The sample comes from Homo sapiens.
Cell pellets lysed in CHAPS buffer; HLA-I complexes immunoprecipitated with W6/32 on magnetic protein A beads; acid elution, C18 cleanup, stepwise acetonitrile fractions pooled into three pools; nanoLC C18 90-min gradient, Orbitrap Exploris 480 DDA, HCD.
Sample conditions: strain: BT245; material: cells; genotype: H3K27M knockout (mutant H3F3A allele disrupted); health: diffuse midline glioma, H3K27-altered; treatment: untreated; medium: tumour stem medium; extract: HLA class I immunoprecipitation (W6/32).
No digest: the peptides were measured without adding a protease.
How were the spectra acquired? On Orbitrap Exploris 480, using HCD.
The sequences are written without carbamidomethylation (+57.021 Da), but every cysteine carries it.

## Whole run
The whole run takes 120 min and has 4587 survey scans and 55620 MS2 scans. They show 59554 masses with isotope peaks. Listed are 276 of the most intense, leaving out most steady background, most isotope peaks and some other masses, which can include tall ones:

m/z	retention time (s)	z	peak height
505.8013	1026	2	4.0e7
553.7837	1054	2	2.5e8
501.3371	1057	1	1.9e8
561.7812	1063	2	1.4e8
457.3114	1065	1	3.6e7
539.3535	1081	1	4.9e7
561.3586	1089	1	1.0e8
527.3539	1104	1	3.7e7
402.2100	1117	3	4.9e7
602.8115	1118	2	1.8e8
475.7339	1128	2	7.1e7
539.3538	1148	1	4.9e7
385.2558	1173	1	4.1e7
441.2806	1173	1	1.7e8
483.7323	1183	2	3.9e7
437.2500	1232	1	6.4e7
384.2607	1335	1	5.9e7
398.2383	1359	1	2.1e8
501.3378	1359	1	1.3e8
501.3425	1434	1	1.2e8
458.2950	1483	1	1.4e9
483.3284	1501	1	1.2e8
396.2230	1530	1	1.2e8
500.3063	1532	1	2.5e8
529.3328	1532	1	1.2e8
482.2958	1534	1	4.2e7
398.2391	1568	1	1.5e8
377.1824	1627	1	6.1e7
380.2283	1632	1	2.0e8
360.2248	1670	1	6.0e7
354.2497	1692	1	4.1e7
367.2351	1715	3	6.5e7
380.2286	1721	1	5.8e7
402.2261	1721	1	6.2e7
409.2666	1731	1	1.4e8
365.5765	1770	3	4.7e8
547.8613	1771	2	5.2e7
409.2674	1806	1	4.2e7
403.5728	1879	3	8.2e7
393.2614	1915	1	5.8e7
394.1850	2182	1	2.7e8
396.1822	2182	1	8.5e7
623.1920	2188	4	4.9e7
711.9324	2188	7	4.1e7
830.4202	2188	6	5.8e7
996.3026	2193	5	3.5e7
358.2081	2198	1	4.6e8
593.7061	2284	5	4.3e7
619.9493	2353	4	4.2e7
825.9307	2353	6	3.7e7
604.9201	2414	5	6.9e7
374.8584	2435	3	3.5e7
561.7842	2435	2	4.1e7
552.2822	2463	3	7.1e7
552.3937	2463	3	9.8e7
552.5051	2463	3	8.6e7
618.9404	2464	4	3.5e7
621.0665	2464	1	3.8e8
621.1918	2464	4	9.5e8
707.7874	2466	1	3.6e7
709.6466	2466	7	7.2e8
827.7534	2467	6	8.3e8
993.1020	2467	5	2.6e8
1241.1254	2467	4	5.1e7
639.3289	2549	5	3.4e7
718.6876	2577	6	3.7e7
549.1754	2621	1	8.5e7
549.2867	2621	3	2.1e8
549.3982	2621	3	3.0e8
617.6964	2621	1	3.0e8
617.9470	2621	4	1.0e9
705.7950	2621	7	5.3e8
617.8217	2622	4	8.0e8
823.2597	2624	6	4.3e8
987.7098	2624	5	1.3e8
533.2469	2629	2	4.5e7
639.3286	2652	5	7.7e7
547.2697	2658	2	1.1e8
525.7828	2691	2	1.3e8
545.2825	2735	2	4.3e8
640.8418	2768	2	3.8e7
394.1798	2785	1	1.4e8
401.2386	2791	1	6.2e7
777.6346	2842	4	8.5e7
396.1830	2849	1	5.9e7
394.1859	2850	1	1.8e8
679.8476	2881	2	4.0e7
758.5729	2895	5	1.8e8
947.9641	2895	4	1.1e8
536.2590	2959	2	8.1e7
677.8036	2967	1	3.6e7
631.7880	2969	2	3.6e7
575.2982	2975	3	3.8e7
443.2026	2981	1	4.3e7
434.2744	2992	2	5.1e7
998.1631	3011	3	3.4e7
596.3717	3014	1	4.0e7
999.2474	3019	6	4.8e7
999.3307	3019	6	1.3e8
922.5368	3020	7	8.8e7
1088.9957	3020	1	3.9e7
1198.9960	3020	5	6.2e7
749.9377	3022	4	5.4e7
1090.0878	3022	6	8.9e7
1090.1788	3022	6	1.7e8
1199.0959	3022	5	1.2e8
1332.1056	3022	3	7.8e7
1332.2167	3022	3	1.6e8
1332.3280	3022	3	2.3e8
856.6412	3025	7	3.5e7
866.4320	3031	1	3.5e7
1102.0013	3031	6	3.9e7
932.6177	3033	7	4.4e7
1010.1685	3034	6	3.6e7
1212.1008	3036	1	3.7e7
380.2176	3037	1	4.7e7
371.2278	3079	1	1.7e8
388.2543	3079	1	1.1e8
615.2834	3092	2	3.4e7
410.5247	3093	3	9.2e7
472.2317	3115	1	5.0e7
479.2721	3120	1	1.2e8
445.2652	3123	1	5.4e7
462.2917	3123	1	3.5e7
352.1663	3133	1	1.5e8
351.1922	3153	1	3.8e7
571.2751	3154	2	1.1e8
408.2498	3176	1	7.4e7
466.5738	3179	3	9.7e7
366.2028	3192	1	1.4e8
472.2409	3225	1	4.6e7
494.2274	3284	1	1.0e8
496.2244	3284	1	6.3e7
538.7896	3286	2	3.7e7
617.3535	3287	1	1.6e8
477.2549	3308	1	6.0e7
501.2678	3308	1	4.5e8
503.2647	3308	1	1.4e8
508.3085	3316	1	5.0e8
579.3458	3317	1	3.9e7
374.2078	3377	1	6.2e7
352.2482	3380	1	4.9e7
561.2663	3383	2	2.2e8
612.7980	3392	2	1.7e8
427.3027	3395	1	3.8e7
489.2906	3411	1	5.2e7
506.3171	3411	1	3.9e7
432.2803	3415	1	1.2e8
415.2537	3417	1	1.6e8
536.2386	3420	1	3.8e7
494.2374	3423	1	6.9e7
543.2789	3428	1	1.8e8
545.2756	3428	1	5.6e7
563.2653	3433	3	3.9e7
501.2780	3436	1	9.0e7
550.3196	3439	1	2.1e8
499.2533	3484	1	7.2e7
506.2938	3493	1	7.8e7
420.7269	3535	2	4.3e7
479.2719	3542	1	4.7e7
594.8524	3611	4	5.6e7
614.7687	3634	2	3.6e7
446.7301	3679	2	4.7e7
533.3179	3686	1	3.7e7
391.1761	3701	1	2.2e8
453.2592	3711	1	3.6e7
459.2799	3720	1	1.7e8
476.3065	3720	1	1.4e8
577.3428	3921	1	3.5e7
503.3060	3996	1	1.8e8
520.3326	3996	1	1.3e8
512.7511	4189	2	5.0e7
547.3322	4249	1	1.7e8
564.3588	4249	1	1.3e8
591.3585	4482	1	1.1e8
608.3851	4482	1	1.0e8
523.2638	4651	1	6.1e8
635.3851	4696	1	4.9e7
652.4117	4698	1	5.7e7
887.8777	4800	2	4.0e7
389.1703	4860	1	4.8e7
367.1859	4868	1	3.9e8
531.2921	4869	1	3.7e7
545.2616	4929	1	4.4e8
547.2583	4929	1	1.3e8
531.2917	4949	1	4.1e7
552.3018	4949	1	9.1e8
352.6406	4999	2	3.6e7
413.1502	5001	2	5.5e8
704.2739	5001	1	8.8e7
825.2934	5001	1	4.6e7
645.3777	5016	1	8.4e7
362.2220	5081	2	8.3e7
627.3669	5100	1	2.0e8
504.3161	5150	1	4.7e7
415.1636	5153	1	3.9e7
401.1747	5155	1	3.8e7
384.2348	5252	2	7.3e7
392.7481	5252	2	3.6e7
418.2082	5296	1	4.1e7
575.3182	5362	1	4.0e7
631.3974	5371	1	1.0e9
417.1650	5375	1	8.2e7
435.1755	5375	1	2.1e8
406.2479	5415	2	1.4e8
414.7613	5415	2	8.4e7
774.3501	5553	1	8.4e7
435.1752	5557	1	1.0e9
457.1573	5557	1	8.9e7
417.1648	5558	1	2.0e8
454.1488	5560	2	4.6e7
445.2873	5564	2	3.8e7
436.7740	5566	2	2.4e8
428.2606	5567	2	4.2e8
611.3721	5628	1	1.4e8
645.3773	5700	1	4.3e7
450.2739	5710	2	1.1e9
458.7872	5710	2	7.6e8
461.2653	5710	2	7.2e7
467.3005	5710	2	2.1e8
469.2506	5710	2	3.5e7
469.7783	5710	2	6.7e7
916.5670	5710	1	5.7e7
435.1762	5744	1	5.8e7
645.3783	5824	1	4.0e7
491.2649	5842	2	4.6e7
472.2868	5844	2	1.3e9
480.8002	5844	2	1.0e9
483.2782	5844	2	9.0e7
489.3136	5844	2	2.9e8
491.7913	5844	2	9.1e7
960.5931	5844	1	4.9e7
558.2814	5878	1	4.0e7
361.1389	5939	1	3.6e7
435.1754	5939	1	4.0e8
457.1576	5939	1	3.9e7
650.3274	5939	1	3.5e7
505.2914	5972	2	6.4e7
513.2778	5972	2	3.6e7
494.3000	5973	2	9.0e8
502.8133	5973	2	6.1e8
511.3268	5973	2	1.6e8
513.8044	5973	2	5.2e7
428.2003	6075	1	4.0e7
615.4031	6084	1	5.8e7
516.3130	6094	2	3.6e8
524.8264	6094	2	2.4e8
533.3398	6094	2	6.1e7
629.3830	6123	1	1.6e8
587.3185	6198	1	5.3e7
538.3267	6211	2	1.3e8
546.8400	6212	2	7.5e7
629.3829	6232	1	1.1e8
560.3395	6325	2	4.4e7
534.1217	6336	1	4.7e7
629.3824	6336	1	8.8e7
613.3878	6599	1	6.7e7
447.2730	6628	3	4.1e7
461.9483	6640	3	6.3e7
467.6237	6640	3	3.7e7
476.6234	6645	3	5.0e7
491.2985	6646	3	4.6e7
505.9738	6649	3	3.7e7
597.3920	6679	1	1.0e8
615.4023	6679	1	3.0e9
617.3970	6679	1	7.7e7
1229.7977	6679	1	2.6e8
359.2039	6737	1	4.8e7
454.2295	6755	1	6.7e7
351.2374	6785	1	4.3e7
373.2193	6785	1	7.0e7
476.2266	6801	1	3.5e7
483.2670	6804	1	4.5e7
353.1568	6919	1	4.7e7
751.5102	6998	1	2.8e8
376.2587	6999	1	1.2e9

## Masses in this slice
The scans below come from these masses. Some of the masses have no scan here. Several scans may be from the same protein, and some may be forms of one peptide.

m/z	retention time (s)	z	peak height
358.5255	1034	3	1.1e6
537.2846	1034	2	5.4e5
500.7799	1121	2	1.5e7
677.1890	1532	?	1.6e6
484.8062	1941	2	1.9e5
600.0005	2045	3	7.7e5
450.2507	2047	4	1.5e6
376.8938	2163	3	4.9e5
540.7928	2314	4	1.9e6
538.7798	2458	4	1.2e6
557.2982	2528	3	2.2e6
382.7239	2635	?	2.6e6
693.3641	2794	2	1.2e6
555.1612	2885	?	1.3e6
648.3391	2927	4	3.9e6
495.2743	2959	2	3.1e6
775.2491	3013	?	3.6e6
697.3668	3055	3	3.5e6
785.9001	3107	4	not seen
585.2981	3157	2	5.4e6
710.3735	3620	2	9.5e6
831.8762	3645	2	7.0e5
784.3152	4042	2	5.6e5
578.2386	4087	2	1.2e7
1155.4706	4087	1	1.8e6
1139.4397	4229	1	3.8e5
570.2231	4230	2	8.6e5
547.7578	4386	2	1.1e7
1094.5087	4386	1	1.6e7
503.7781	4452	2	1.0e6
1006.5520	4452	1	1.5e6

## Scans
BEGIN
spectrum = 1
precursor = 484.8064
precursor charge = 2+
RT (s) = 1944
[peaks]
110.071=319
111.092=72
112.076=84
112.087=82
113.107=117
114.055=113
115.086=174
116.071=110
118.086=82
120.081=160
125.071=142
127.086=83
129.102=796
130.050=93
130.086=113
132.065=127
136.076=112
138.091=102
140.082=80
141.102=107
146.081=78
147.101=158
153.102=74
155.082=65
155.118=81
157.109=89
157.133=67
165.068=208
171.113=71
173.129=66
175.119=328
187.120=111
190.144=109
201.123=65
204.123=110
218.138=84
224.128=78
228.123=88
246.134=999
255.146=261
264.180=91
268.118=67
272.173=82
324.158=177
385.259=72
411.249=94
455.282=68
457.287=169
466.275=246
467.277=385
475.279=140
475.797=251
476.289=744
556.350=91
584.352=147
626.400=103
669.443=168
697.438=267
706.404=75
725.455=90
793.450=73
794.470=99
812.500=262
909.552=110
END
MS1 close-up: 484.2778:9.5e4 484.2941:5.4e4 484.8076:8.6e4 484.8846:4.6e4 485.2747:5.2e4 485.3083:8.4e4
Possible peptides:
1) RSVAGLLPR	more likely than not
2) RVSGALIRP	less likely
More than one peptide fits the precursor and some of the fragments.
What each peak is (best match): 476.289: precursor-NH3++, 175.119: y1, 697.438: b7, 812.500: y8, 255.146: y2-NH3, 475.797: precursor-H2O++, 669.443: a7, 584.352: b6, 626.400: y6, 157.109: y1-H2O, 112.087: immonium R-NH3, 272.173: y2, 385.259: y3

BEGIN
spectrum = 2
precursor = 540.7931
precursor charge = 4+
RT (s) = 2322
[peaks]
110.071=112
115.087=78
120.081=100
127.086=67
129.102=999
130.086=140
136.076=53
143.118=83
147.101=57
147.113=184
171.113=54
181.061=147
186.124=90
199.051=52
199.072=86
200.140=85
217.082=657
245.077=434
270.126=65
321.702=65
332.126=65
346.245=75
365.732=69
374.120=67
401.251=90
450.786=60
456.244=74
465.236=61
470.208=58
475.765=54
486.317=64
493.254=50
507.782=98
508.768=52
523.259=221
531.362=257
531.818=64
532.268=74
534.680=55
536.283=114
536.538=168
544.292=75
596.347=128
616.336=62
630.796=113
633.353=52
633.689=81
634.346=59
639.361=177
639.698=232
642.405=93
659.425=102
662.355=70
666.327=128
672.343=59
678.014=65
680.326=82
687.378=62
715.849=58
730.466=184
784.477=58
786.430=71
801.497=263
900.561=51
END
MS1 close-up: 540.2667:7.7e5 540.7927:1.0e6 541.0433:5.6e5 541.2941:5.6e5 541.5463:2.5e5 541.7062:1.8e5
Possible peptides:
1) DEETVRKAMEAVAAQGKAKK	almost certain
What each peak is: 129.102: y1-H2O, 217.082: a2, 245.077: b2, 801.497: y8, 531.362: y5, 639.698: y18+++ M+1, 147.113: y1, 730.466: y7, 639.361: y18+++, 536.538: precursor-NH3++++, 130.086: y1-NH3, 596.347: y17+++, 536.283: precursor-H2O++++, 630.796: b11++, 659.425: y6, 642.405: y6-NH3, 401.251: y8++, 186.124: internal GK, 200.140: internal KA, 143.118: internal AV-CO, 680.326: b12++, 346.245: y3, 365.732: y7++, 374.120: b3, 332.126: internal AME, 321.702: y6-NH3++, 616.336: y12++, 465.236: b8++, 450.786: y9++, 715.849: b13++, 784.477: y8-NH3, 171.113: internal AV, 900.561: y9

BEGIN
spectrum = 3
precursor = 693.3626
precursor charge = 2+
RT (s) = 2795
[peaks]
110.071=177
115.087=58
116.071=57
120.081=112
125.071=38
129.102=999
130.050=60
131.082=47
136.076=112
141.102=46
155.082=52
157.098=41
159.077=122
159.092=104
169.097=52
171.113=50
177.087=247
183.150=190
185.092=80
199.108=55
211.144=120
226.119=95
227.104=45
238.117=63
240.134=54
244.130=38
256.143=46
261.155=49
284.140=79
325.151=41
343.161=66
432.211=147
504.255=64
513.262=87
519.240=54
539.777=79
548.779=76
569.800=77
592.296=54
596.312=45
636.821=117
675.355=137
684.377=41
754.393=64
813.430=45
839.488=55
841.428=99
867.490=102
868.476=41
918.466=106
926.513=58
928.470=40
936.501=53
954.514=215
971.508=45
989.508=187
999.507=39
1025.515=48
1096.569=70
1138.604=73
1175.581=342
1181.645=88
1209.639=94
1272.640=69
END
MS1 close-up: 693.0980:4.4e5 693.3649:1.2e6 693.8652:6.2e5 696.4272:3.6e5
Possible peptides:
1) LPWASRGVSPSASA	almost certain
What each peak is: 129.102: internal GV-CO, 1175.581: y12, 177.087: y2, 954.514: b9, 183.150: a2, 989.508: y11, 432.211: y5, 159.077: y2-H2O, 211.144: b2, 636.821: y13++, 918.466: y10, 159.092: immonium W, 867.490: b8, 226.119: internal GVS-H2O, 1209.639: b12, 1181.645: a12, 185.092: internal SP, 284.140: internal PW, 569.800: b11++, 1138.604: b11, 1272.640: y13, 343.161: internal SPSA, 839.488: a8, 519.240: y6, 936.501: b9-H2O, 256.143: internal PW-CO, 596.312: b12-H2O++, 813.430: y9-H2O, 157.098: internal GV, 244.130: internal GVS

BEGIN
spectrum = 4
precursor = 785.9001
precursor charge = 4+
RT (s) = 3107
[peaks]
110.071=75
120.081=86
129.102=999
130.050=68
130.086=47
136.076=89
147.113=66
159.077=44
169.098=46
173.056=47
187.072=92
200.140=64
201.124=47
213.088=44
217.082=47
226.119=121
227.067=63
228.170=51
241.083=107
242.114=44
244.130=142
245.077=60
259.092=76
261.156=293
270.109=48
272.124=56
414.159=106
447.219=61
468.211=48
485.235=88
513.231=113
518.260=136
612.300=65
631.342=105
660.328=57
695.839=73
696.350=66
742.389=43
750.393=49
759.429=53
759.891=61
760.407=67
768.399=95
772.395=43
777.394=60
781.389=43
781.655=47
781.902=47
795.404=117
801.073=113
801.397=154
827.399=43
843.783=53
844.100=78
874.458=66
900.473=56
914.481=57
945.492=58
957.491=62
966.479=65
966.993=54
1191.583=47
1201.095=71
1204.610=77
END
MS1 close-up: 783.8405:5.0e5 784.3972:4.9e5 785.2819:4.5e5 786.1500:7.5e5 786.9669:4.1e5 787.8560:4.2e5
Possible peptides: none found

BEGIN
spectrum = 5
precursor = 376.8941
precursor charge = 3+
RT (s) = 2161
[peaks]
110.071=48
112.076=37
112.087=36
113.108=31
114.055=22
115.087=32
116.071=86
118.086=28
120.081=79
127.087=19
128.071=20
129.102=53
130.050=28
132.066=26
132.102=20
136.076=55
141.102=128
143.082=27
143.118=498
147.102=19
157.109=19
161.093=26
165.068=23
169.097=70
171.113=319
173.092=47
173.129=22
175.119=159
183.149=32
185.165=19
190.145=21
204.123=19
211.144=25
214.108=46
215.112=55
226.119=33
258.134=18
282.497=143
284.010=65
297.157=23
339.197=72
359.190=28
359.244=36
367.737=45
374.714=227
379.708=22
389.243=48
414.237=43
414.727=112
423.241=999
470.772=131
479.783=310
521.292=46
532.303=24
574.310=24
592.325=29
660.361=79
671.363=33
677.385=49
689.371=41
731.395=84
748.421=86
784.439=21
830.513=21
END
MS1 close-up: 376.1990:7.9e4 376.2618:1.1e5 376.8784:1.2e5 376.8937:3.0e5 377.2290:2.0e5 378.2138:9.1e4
Possible peptides:
1) AVLPAGAFARR	highly likely
What each peak is: 423.241: y8++, 143.118: a2, 171.113: b2, 479.783: y9++, 374.714: y7++, 175.119: y1, 282.497: y8+++, 141.102: internal PA-CO, 414.727: y8-NH3++, 748.421: y7, 731.395: y7-NH3, 120.081: immonium F, 660.361: y6-NH3, 339.197: y6++, 169.097: internal PA, 677.385: y6, 112.087: immonium R-NH3, 226.119: internal PAG, 183.149: internal LP-CO, 211.144: internal LP, 532.303: y4-NH3, 297.157: internal PAGA, 157.109: y1-H2O

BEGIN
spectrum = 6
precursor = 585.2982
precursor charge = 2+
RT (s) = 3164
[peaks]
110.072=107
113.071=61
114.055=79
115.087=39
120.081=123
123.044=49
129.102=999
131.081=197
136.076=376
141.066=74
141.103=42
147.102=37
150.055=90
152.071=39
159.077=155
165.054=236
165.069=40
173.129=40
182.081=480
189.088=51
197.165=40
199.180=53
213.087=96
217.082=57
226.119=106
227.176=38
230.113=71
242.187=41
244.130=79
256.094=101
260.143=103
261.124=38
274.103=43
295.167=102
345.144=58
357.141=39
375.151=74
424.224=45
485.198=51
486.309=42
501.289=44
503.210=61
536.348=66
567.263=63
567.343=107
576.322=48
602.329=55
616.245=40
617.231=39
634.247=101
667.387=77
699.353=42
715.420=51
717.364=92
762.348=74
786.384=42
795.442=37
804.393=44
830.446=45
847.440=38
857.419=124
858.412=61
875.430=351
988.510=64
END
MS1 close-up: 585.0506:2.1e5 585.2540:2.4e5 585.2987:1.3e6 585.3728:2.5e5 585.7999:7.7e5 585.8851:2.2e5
Possible peptides:
1) ASDTQMKLLY	almost certain
What each peak is: 182.081: y1, 136.076: immonium Y, 875.430: b8, 131.081: a2, 159.077: b2, 857.419: b8-H2O, 260.143: internal MK, 295.167: y2, 634.247: b6, 256.094: b3-H2O, 667.387: y5, 762.348: b7, 375.151: b4, 141.066: b2-H2O, 230.113: internal TQ, 536.348: y4, 988.510: b9, 503.210: b5, 858.412: b8-NH3, 345.144: internal DTQ, 217.082: internal DT, 199.180: internal LL-CO, 189.088: internal DT-CO, 485.198: b5-H2O, 501.289: internal QMKL, 274.103: b3, 486.309: internal MKLL, 242.187: internal KL, 616.245: b6-H2O, 357.141: b4-H2O, 617.231: b6-NH3, 227.176: internal LL, 847.440: a8, 795.442: y6

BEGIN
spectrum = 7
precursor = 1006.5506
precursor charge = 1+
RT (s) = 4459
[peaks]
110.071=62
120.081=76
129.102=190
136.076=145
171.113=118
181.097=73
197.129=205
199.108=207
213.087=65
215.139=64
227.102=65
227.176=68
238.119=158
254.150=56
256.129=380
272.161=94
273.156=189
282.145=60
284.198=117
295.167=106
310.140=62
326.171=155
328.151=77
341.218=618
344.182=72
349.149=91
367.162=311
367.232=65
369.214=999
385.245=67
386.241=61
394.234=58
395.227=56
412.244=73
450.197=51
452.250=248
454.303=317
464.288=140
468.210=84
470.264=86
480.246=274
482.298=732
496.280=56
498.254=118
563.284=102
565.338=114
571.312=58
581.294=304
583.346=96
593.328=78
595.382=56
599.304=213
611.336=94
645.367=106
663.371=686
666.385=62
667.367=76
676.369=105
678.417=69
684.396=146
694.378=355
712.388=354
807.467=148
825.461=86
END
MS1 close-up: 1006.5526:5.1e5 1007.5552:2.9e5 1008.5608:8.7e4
Possible peptides:
1) LTEPTGLLY	highly likely
2) LTEPGTLLY	less likely
The order of two neighbouring residues is in doubt.
What each peak is (best match): 369.214: internal PTGL, 482.298: internal PTGLL, 663.371: y6, 256.129: internal PTG, 694.378: b7-H2O, 712.388: b7, 581.294: b6-H2O, 599.304: b6, 238.119: internal PTG-H2O, 807.467: b8-H2O, 684.396: a7, 136.076: immonium Y, 284.198: internal GLL, 295.167: y2, 645.367: y6-H2O, 272.161: internal TGL, 328.151: internal TEP, 344.182: b3, 385.245: internal TGLL, 215.139: b2, 310.140: internal TEP-H2O, 571.312: a6, 254.150: internal TGL-H2O

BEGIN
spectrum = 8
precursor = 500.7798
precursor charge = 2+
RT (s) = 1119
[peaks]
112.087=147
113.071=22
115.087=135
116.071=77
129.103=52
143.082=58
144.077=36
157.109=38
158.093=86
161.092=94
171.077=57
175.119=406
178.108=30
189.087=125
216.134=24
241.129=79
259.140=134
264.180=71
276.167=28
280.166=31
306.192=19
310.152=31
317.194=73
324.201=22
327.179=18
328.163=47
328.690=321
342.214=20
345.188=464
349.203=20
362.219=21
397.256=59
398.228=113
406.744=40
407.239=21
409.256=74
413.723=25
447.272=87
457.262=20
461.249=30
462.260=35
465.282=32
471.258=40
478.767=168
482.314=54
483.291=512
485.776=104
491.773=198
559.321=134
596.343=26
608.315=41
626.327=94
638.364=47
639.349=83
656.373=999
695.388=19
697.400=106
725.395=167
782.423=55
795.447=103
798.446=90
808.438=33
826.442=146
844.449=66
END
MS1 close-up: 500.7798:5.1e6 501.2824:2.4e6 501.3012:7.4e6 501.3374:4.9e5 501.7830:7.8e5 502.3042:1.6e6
Possible peptides:
1) STRPPSVTR	almost certain
What each peak is: 656.373: y6, 345.188: b3, 175.119: y1, 328.690: y6++, 491.773: precursor-H2O++, 725.395: b7, 112.087: immonium R-NH3, 826.442: b8, 559.321: y5, 259.140: y2-NH3, 189.087: b2, 398.228: y7-NH3++, 697.400: a7, 795.447: y7-NH3, 161.092: a2, 626.327: b6, 798.446: a8, 158.093: y1-NH3, 639.349: y6-NH3, 317.194: a3, 171.077: b2-H2O, 638.364: y6-H2O, 328.163: b3-NH3, 608.315: b6-H2O, 406.744: y7++, 157.109: y1-H2O, 808.438: b8-H2O, 280.166: y5++, 276.167: y2, 413.723: b8++, 457.262: y8++, 327.179: b3-H2O

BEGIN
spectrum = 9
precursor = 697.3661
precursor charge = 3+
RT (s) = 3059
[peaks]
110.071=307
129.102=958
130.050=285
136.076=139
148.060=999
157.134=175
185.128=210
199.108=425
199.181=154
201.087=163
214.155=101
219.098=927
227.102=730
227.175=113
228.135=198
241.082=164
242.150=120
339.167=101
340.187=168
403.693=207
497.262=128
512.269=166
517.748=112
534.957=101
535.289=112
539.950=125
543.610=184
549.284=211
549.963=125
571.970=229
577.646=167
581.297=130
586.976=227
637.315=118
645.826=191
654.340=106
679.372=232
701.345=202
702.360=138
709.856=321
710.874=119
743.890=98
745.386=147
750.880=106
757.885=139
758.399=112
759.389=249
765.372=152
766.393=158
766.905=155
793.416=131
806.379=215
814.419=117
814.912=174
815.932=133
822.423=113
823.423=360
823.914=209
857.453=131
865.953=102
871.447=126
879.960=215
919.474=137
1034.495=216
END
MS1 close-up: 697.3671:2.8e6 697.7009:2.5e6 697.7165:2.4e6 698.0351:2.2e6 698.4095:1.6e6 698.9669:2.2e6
Possible peptides:
1) PEINTNHLDKQQVQLLAE	almost certain
What each peak is: 148.060: y1, 219.098: y2, 227.102: b2, 199.108: a2, 823.423: b14++, 709.856: b12++, 110.071: immonium H, 130.050: y1-H2O, 759.389: b13++, 1034.495: b9, 806.379: b7, 879.960: b15++, 185.128: internal LA, 403.693: b7++, 701.345: b12-NH3++, 228.135: internal IN, 645.826: b11++, 157.134: internal LA-CO, 814.912: b14-NH3++, 340.187: b3, 201.087: y2-H2O, 199.181: internal LL-CO, 871.447: b15-NH3++, 242.150: internal QL, 637.315: b11-NH3++, 814.419: b14-H2O++, 227.175: internal LL, 517.748: b9++, 750.880: b13-NH3++, 214.155: internal QL-CO

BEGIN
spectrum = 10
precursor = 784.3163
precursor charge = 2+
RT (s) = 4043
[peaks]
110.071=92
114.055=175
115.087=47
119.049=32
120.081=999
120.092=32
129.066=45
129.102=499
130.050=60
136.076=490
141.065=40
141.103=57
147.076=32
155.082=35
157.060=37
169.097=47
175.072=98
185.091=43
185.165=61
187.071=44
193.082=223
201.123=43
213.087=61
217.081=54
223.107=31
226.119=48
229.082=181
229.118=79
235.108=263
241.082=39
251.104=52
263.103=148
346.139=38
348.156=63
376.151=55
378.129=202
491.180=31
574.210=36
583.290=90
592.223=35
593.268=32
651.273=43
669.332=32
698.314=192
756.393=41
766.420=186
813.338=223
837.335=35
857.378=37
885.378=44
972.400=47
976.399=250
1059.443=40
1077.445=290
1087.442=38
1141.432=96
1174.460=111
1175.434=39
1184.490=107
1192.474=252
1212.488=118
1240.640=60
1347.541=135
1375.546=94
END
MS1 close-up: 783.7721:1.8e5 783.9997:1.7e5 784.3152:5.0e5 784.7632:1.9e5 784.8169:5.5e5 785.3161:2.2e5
Possible peptides:
1) [Acetyl]-ADFDTYDDRAYSS	almost certain
What each peak is: 120.081: immonium F, 136.076: immonium Y, 1077.445: y9, 235.108: internal AY, 1192.474: y10, 976.399: y8, 193.082: y2, 813.338: y7, 378.129: internal DFD, 698.314: y6, 229.082: b2, 114.055: b1, 263.103: internal DF, 1212.488: b10, 1174.460: y10-H2O, 1184.490: a10, 175.072: y2-H2O, 1141.432: b9, 1375.546: b11, 583.290: y5, 348.156: a3, 376.151: b3, 217.081: internal DT, 251.104: internal YS, 1059.443: y9-H2O, 1175.434: y10-NH3, 574.210: b5-H2O, 592.223: b5, 491.180: b4, 223.107: internal YS-CO

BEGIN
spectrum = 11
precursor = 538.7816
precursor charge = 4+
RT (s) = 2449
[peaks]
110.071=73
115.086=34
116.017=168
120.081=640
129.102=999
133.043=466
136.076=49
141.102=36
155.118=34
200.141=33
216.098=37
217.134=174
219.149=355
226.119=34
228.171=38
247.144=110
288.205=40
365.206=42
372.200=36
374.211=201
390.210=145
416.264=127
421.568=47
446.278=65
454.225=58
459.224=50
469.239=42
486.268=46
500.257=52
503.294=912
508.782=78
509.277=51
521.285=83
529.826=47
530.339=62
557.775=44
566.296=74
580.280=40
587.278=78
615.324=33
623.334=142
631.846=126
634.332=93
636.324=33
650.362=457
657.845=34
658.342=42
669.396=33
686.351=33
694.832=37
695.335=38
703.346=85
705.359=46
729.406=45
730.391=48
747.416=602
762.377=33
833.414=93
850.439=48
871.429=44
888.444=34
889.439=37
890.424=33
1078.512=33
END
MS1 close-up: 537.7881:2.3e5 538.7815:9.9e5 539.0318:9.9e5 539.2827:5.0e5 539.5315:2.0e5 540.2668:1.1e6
Possible peptides:
1) FVKAGSDGAKIGNCPFSQRL	almost certain
What each peak is: 503.294: b5, 120.081: immonium F, 747.416: y6, 133.043: immonium C(cam), 650.362: y5, 219.149: a2, 374.211: y6++, 623.334: b13++, 416.264: y3, 247.144: b2, 833.414: b9, 703.346: b14++, 446.278: b4, 454.225: y7++, 730.391: y6-NH3, 705.359: b7, 486.268: b5-NH3, 729.406: y6-H2O, 469.239: b14+++, 365.206: y6-H2O++, 288.205: y2, 228.171: internal VK, 695.335: b14-NH3++ M+1, 216.098: internal SQ, 694.832: b14-NH3++, 889.439: y17++, 372.200: internal SQR, 762.377: b8, 200.141: internal KA, 890.424: y7-NH3, 1078.512: y9

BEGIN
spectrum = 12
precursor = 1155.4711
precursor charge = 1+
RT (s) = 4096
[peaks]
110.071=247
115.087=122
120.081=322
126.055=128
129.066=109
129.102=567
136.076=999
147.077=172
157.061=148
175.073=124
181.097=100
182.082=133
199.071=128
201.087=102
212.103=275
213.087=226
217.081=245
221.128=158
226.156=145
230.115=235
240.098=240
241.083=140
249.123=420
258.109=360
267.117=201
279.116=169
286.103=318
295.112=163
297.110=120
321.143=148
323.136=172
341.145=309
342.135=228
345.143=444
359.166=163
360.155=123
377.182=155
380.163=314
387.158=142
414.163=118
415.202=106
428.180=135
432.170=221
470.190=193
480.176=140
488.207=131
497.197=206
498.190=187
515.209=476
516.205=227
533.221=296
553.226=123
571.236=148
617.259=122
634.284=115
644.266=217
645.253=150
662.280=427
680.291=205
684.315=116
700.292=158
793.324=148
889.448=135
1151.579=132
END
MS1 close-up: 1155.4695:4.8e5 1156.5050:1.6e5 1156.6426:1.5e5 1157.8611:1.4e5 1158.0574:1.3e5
Possible peptides:
1) SSEQTFMYY	almost certain
What each peak is: 136.076: immonium Y, 515.209: b5-H2O, 345.143: y2, 662.280: b6-H2O, 120.081: immonium F, 380.163: internal TFM, 533.221: b5, 432.170: b4, 680.291: b6, 147.077: a2, 377.182: internal QTF, 793.324: b7-H2O, 182.082: y1, 175.073: b2, 414.163: b4-H2O

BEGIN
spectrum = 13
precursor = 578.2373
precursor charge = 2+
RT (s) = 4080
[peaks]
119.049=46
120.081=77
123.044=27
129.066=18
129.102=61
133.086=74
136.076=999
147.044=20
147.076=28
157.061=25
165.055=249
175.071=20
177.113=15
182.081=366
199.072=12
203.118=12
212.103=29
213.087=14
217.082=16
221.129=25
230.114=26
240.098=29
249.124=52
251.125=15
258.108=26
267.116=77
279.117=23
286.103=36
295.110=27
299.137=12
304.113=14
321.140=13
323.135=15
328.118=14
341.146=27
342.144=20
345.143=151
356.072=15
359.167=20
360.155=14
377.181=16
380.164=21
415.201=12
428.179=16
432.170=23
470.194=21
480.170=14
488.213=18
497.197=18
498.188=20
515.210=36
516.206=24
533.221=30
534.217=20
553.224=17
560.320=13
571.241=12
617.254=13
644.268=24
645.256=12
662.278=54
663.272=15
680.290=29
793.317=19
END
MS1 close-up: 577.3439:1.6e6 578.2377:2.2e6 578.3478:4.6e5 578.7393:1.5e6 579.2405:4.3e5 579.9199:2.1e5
The same neutral mass as scan 12, at another charge and at about the same time. The peaks in common include that scan's b2, b4, b5, b6, y1 and y2.
Possible peptides:
1) SSEQTFMYY	almost certain
What each peak is: 136.076: immonium Y, 182.081: y1, 345.143: y2, 120.081: immonium F, 267.116: internal MY-CO, 662.278: b6-H2O, 249.124: internal TF, 286.103: b3-H2O, 515.210: b5-H2O, 533.221: b5, 680.290: b6, 240.098: internal EQ-H2O, 212.103: internal QT-H2O, 147.076: a2, 295.110: internal MY, 258.108: internal EQ, 230.114: internal QT, 221.129: internal TF-CO, 157.061: b2-H2O, 279.117: internal FM, 432.170: b4, 380.164: internal TFM, 175.071: b2, 793.317: b7-H2O, 217.082: internal SE, 377.181: internal QTF, 304.113: b3, 199.072: internal SE-H2O

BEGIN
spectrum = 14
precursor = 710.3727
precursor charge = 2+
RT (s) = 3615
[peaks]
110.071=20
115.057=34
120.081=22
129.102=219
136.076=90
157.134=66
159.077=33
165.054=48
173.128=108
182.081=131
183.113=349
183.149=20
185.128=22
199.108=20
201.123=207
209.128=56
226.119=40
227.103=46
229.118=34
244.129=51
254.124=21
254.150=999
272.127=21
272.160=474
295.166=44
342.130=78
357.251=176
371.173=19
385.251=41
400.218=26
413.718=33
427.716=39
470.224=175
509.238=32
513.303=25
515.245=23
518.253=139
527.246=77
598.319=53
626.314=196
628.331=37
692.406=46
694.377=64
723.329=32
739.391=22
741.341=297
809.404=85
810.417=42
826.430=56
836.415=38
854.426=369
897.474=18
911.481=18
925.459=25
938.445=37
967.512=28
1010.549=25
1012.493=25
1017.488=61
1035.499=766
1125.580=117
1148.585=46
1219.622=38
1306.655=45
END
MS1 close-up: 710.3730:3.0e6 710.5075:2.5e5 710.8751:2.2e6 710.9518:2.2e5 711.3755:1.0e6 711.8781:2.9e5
Possible peptides:
1) ISALPEDKGVDLY	almost certain
What each peak is: 254.150: b3-H2O, 1035.499: y9, 272.160: b3, 183.113: b2-H2O, 201.123: b2, 626.314: internal PEDKGV, 470.224: internal PEDK, 518.253: y9++, 182.081: y1, 1125.580: b11, 173.128: a2, 136.076: immonium Y, 809.404: y7, 342.130: internal PED, 527.246: internal PEDKG, 157.134: internal AL-CO, 694.377: y6, 1017.488: y9-H2O, 244.129: internal DK, 227.103: internal PE, 1148.585: y10, 1306.655: y12, 295.166: y2, 1219.622: y11, 938.445: y8, 229.118: internal DL, 159.077: internal SA, 400.218: internal DKGV, 1010.549: b10, 185.128: internal AL, 199.108: internal PE-CO, 911.481: b9

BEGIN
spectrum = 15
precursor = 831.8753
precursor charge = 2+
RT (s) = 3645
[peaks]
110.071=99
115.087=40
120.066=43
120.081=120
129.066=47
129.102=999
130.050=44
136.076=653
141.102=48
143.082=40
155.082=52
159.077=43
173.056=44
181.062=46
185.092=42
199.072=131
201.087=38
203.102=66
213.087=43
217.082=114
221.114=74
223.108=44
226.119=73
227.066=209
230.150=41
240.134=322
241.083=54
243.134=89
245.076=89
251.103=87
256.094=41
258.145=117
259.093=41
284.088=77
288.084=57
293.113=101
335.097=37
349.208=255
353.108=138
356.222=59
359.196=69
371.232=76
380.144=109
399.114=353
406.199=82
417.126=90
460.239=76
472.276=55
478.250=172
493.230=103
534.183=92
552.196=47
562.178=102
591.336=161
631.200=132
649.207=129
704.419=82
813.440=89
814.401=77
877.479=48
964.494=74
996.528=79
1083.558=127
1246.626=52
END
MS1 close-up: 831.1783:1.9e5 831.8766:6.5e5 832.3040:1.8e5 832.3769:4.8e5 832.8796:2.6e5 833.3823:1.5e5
Possible peptides:
1) EDGDYSYEIIEKTT	almost certain
What each peak is: 136.076: immonium Y, 399.114: b4-H2O, 240.134: internal EK-H2O, 349.208: y3, 227.066: b2-H2O, 478.250: y4, 591.336: y5, 649.207: b6-H2O, 1083.558: y9, 258.145: internal EK, 217.082: a2, 380.144: internal SYE, 493.230: internal SYEI, 562.178: b5-H2O, 293.113: internal YE, 417.126: b4, 245.076: b2, 243.134: internal EI, 251.103: internal YS, 704.419: y6, 406.199: internal YEI, 996.528: y8, 284.088: b3-H2O, 460.239: y4-H2O, 371.232: internal IEK, 221.114: y2, 203.102: y2-H2O, 288.084: internal DGD, 472.276: internal IEKT, 1246.626: y10, 173.056: internal DG, 223.108: internal YS-CO, 120.066: y1, 230.150: internal KT

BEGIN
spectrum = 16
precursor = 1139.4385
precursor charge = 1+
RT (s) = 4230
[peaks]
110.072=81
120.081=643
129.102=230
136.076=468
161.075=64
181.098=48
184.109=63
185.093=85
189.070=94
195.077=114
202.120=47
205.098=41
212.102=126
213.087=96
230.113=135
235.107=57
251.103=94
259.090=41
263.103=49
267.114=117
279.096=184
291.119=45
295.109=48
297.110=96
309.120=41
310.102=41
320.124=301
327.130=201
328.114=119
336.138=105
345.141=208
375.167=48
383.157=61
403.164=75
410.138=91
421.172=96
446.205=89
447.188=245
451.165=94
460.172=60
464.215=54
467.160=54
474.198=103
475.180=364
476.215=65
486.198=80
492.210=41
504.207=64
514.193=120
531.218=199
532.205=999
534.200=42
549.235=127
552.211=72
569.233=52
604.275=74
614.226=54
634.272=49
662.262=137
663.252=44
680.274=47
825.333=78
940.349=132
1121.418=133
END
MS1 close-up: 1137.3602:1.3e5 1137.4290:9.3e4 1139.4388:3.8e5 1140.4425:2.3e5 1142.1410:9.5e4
Possible peptides:
1) QTDFGMYDY	almost certain
What each peak is: 532.205: b5-NH3, 120.081: immonium F, 136.076: immonium Y, 475.180: b4-NH3, 320.124: internal DFG, 345.141: b3, 531.218: b5-H2O, 279.096: y2-H2O, 662.262: b6-H2O, 230.113: b2, 1121.418: precursor-H2O, 940.349: b8-H2O, 549.235: b5, 336.138: internal FGM, 474.198: b4-H2O, 297.110: y2, 421.172: internal TDFG, 189.070: internal GM, 451.165: internal DFGM, 410.138: internal MYD, 825.333: b7-H2O, 161.075: internal GM-CO, 460.172: y3, 235.107: internal DF-CO, 467.160: internal GMYD, 464.215: a4, 263.103: internal DF, 295.109: internal MY, 202.120: a2, 680.274: b6, 663.252: b6-NH3, 205.098: internal FG, 492.210: b4

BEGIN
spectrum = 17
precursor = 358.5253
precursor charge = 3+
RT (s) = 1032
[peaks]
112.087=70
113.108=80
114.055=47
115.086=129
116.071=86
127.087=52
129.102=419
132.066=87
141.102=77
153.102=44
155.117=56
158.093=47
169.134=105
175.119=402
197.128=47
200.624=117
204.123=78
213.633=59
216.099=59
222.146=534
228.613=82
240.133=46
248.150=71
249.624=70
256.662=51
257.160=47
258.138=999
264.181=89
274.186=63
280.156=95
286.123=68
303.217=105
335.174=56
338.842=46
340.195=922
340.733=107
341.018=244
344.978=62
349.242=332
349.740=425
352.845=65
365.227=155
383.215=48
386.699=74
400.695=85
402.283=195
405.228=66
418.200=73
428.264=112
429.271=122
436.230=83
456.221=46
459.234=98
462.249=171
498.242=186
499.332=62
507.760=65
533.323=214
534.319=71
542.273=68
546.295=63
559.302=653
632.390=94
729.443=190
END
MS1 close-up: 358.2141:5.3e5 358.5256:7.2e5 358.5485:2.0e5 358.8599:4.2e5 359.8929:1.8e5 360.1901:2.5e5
Possible peptides:
1) RSRDPGMVR	almost certain
What each peak is: 258.138: b4++, 559.302: y5, 175.119: y1, 498.242: b4-NH3, 462.249: y4, 200.624: b3++, 459.234: y8++, 280.156: y5++, 400.695: b7++, 112.087: immonium R-NH3, 249.624: b4-NH3++, 542.273: y5-NH3, 286.123: internal PGM, 405.228: y3, 274.186: y2, 335.174: b6++, 383.215: b3-NH3, 257.160: y2-NH3, 158.093: y1-NH3, 456.221: internal SRDP

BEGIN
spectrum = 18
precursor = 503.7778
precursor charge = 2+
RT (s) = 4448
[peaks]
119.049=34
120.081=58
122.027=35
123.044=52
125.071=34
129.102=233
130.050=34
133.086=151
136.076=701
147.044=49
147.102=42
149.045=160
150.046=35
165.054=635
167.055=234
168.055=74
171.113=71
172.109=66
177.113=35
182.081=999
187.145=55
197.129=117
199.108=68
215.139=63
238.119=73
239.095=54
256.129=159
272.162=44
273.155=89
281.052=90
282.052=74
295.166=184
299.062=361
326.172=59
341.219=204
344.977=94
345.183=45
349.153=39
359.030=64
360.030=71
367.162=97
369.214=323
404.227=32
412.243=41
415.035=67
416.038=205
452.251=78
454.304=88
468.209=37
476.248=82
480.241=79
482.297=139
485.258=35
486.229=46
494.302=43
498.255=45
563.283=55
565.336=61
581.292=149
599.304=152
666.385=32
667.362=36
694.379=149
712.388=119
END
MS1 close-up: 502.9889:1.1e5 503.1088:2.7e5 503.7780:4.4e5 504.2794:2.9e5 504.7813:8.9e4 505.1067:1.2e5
Same neutral mass as scan 7, in a different charge state and at about the same time. Recurring here: that scan's b2, b6, b7 and y2.
Possible peptides:
1) LTEPTGLLY	highly likely
What each peak is: 182.081: y1, 136.076: immonium Y, 369.214: internal PTGL, 295.166: y2, 256.129: internal PTG, 599.304: b6, 694.379: b7-H2O, 581.292: b6-H2O, 482.297: internal PTGLL, 712.388: b7, 197.129: b2-H2O, 238.119: internal PTG-H2O, 215.139: b2, 326.172: b3-H2O, 187.145: a2, 272.162: internal TGL

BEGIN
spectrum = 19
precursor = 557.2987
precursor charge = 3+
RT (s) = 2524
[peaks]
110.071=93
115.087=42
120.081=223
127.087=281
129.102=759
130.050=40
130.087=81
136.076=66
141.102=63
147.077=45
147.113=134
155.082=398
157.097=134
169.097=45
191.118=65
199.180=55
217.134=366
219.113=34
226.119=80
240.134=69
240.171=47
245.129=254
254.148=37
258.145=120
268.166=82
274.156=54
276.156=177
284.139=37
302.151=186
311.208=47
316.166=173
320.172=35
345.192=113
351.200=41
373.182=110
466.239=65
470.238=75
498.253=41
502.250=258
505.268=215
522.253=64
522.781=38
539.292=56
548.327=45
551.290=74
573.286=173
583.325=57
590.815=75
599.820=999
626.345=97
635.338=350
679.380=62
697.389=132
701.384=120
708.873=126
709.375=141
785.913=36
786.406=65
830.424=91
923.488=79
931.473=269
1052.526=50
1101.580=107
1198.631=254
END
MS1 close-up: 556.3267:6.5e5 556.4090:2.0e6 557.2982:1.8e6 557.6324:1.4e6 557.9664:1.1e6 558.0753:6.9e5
Possible peptides:
1) VGPFAPGITEKAPEEK	almost certain
What each peak is: 599.820: y11++, 129.102: a2, 155.082: internal GP, 217.134: internal PF-CO, 635.338: y12++, 127.087: internal GP-CO, 931.473: y8, 502.250: y4, 245.129: internal PF, 1198.631: y11, 120.081: immonium F, 505.268: y14+++, 302.151: internal GPF, 276.156: y2, 316.166: internal PFA, 573.286: y5, 709.375: y13++ M+1, 147.113: y1, 157.097: b2, 708.873: y13++, 258.145: y2-H2O, 701.384: y6, 1101.580: y10, 830.424: y7, 268.166: internal PGI, 130.087: y1-NH3, 226.119: internal APG, 590.815: y11-H2O++, 470.238: internal PFAPG, 551.290: y10++, 466.239: y8++, 191.118: internal FA-CO, 141.102: internal AP-CO, 583.325: internal PFAPGI, 169.097: internal AP, 498.253: internal PGITE, 522.781: y9++, 254.148: b3, 785.913: y15++, 219.113: internal FA

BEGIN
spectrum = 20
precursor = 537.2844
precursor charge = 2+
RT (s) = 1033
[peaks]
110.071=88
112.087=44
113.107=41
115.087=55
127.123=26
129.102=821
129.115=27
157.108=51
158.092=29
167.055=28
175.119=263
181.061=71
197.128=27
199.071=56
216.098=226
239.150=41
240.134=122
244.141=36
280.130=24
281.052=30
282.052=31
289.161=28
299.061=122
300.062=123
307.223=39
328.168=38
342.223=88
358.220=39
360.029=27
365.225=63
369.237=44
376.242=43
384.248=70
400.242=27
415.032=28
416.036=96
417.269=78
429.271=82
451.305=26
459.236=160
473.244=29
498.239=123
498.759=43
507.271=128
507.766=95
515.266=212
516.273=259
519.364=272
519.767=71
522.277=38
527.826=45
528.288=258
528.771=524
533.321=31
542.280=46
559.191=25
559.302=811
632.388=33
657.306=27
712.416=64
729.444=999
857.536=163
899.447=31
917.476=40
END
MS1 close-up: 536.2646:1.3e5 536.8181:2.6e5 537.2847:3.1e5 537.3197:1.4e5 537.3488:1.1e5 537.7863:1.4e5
The same neutral mass as scan 17, at another charge and at about the same time. The peaks in common include that scan's y1, y5 and y8++.
Possible peptides:
1) RSRDPGMVR	almost certain
What each peak is: 559.302: y5, 528.771: precursor-NH3++, 175.119: y1, 515.266: b4, 459.236: y8++, 498.239: b4-NH3, 157.108: y1-H2O, 542.280: y5-NH3, 112.087: immonium R-NH3, 244.141: b2, 899.447: b8, 158.092: y1-NH3, 129.115: a1, 657.306: y6-NH3, 400.242: b3

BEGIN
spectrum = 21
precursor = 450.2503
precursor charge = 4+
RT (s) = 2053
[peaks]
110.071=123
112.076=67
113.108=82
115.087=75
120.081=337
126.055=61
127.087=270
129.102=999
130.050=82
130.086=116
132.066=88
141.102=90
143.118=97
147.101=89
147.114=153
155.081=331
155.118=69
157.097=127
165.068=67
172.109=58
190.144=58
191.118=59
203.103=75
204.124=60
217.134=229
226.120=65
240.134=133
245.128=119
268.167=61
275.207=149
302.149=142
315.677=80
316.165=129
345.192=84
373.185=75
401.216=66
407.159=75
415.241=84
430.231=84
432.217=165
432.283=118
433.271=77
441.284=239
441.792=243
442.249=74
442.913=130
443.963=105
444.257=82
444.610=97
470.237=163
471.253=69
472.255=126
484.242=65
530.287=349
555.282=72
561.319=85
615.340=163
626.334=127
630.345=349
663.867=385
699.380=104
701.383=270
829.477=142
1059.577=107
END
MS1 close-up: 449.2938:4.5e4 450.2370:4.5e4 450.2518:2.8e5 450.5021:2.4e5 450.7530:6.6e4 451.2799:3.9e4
Relative to scan 19, the neutral mass is about 128.10 Da heavier. Shared peaks include that scan's b2 and y1. Shifted by that mass, divided by the ion's charge: scan 19's y4 to 630.345 (y5 here), y5 to 701.383 (y6 here), y6 to 829.477 (y7 here), y8 to 1059.577 (y9 here), y8++ to 530.287 (y9++ here).
Possible peptides:
1) VGPFAPGITEKAPEEKK	almost certain
What each peak is: 129.102: a2, 663.867: y12++, 630.345: y5, 530.287: y9++, 120.081: immonium F, 155.081: internal GP, 701.383: y6, 127.087: internal GP-CO, 217.134: internal PF-CO, 470.237: internal PFAPG, 615.340: y11++, 147.114: y1, 275.207: y2, 829.477: y7, 302.149: internal GPF, 442.913: y12+++, 316.165: internal PFA, 157.097: b2, 626.334: b7, 472.255: b5, 245.128: internal PF, 130.086: y1-NH3, 1059.577: y9, 699.380: y13++, 430.231: internal TEKA, 415.241: y7++, 444.257: a5, 315.677: y5++, 373.185: internal GPFA, 471.253: y8-NH3++, 401.216: b4, 226.120: internal APG, 484.242: internal PEEK, 268.167: internal PGI

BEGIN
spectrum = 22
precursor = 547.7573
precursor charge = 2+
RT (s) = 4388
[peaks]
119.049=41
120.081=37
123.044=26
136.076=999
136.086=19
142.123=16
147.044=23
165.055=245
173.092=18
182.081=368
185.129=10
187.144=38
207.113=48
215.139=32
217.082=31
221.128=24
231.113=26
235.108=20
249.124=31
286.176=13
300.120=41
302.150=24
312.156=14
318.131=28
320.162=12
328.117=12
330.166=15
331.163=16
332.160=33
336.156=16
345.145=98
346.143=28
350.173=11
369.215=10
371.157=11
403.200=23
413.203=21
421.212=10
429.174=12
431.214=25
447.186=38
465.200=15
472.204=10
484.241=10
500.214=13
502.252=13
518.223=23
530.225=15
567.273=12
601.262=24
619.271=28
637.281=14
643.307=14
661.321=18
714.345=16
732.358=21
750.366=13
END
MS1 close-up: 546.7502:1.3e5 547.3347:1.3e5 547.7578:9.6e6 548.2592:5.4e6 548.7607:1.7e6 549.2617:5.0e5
Possible peptides:
1) LTDTFTAYY	almost certain
What each peak is: 136.076: immonium Y, 182.081: y1, 345.145: y2, 207.113: internal AY-CO, 300.120: internal TDT-H2O, 187.144: a2, 120.081: immonium F, 332.160: internal TFT-H2O, 215.139: b2, 249.124: internal TF, 217.082: internal TD, 318.131: internal TDT, 231.113: internal TF-H2O, 431.214: b4, 221.128: internal TF-CO, 302.150: internal FTA-H2O, 413.203: b4-H2O, 732.358: b7-H2O, 235.108: internal AY, 173.092: internal TA, 661.321: b6-H2O, 336.156: internal TAY, 465.200: internal TDTF, 330.166: b3, 312.156: b3-H2O, 750.366: b7, 320.162: internal FTA, 350.173: internal TFT, 421.212: internal TFTA

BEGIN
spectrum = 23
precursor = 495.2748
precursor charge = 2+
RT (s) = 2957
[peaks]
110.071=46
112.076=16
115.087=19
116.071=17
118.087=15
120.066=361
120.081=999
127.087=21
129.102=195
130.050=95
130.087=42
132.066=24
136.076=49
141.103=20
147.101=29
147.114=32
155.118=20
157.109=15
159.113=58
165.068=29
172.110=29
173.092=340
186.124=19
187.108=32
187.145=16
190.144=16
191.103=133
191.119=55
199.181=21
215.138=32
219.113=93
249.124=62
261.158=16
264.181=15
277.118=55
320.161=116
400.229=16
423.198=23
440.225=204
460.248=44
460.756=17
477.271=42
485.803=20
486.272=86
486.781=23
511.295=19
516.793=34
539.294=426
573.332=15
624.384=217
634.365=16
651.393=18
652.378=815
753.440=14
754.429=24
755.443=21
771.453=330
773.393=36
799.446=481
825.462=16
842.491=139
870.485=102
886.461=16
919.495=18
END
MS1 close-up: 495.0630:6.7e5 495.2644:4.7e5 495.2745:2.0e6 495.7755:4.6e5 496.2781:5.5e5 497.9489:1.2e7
Possible peptides:
1) RPADVIFAT	highly likely
What each peak is: 120.081: immonium F, 652.378: b6, 799.446: b7, 539.294: b5, 120.066: y1, 173.092: y2-H2O, 771.453: a7, 624.384: a6, 440.225: b4, 842.491: a8, 191.103: y2, 320.161: y3-H2O, 870.485: b8, 219.113: internal FA, 486.272: precursor-H2O++, 191.119: internal FA-CO, 423.198: b4-NH3, 511.295: a5, 634.365: b6-H2O, 261.158: internal IF, 400.229: b7++

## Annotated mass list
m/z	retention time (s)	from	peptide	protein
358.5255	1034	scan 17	RSRDPGMVR	MCM7
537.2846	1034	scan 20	RSRDPGMVR	MCM7
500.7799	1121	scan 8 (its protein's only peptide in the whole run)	STRPPSVTR	DLGAP4 (rests on one peptide)
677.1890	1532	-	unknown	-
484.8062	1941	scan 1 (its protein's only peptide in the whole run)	RSVAGLLPR (uncertain)	TMEM87B, if the peptide is right (rests on one peptide)
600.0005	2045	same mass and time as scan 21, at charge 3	VGPFAPGITEKAPEEKK	PLIN3
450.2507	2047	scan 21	VGPFAPGITEKAPEEKK	PLIN3
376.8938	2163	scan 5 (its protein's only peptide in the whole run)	AVLPAGAFARR	TPBG (rests on one peptide)
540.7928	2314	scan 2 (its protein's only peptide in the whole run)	DEETVRKAMEAVAAQGKAKK	PGAM1 (rests on one peptide)
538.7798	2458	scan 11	FVKAGSDGAKIGNCPFSQRL	CLIC1
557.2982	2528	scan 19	VGPFAPGITEKAPEEK	PLIN3
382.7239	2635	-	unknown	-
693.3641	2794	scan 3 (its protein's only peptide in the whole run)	LPWASRGVSPSASA	QPCT (rests on one peptide)
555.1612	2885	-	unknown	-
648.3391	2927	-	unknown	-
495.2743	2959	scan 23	RPADVIFAT	MCM7
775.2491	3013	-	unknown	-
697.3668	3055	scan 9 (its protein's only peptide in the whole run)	PEINTNHLDKQQVQLLAE	IDI1 (rests on one peptide)
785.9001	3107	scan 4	unknown	-
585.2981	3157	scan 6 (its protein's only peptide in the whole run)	ASDTQMKLLY	HES5 (rests on one peptide)
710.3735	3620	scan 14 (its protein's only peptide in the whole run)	ISALPEDKGVDLY	TP53RK (rests on one peptide)
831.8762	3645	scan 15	EDGDYSYEIIEKTT	MAP1B
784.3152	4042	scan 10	[Acetyl]-ADFDTYDDRAYSS	EIF4H
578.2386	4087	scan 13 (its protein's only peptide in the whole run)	SSEQTFMYY	ODC1 (rests on one peptide)
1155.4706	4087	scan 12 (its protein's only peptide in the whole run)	SSEQTFMYY	ODC1 (rests on one peptide)
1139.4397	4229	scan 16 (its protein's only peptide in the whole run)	QTDFGMYDY	PI4KAP2 (or a close relative) (rests on one peptide)
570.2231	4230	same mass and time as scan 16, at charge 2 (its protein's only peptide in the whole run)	QTDFGMYDY	PI4KAP2 (or a close relative) (rests on one peptide)
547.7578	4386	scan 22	LTDTFTAYY	TPGS2
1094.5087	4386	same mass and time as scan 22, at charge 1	LTDTFTAYY	TPGS2
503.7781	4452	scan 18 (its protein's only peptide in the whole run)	LTEPTGLLY	SEMA4C (rests on one peptide)
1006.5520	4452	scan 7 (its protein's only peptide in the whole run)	LTEPTGLLY	SEMA4C (rests on one peptide)

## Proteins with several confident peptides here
- Scans 17, 20 and 23: 2 peptides of DNA replication licensing factor MCM7 (MCM7, P33993). These scans cover residues 112-120 and 656-664 of its 719 residues.
- Scans 19 and 21: 2 peptides of Perilipin-3 (PLIN3, O60664). These scans cover residues 418-434 of its 434 residues.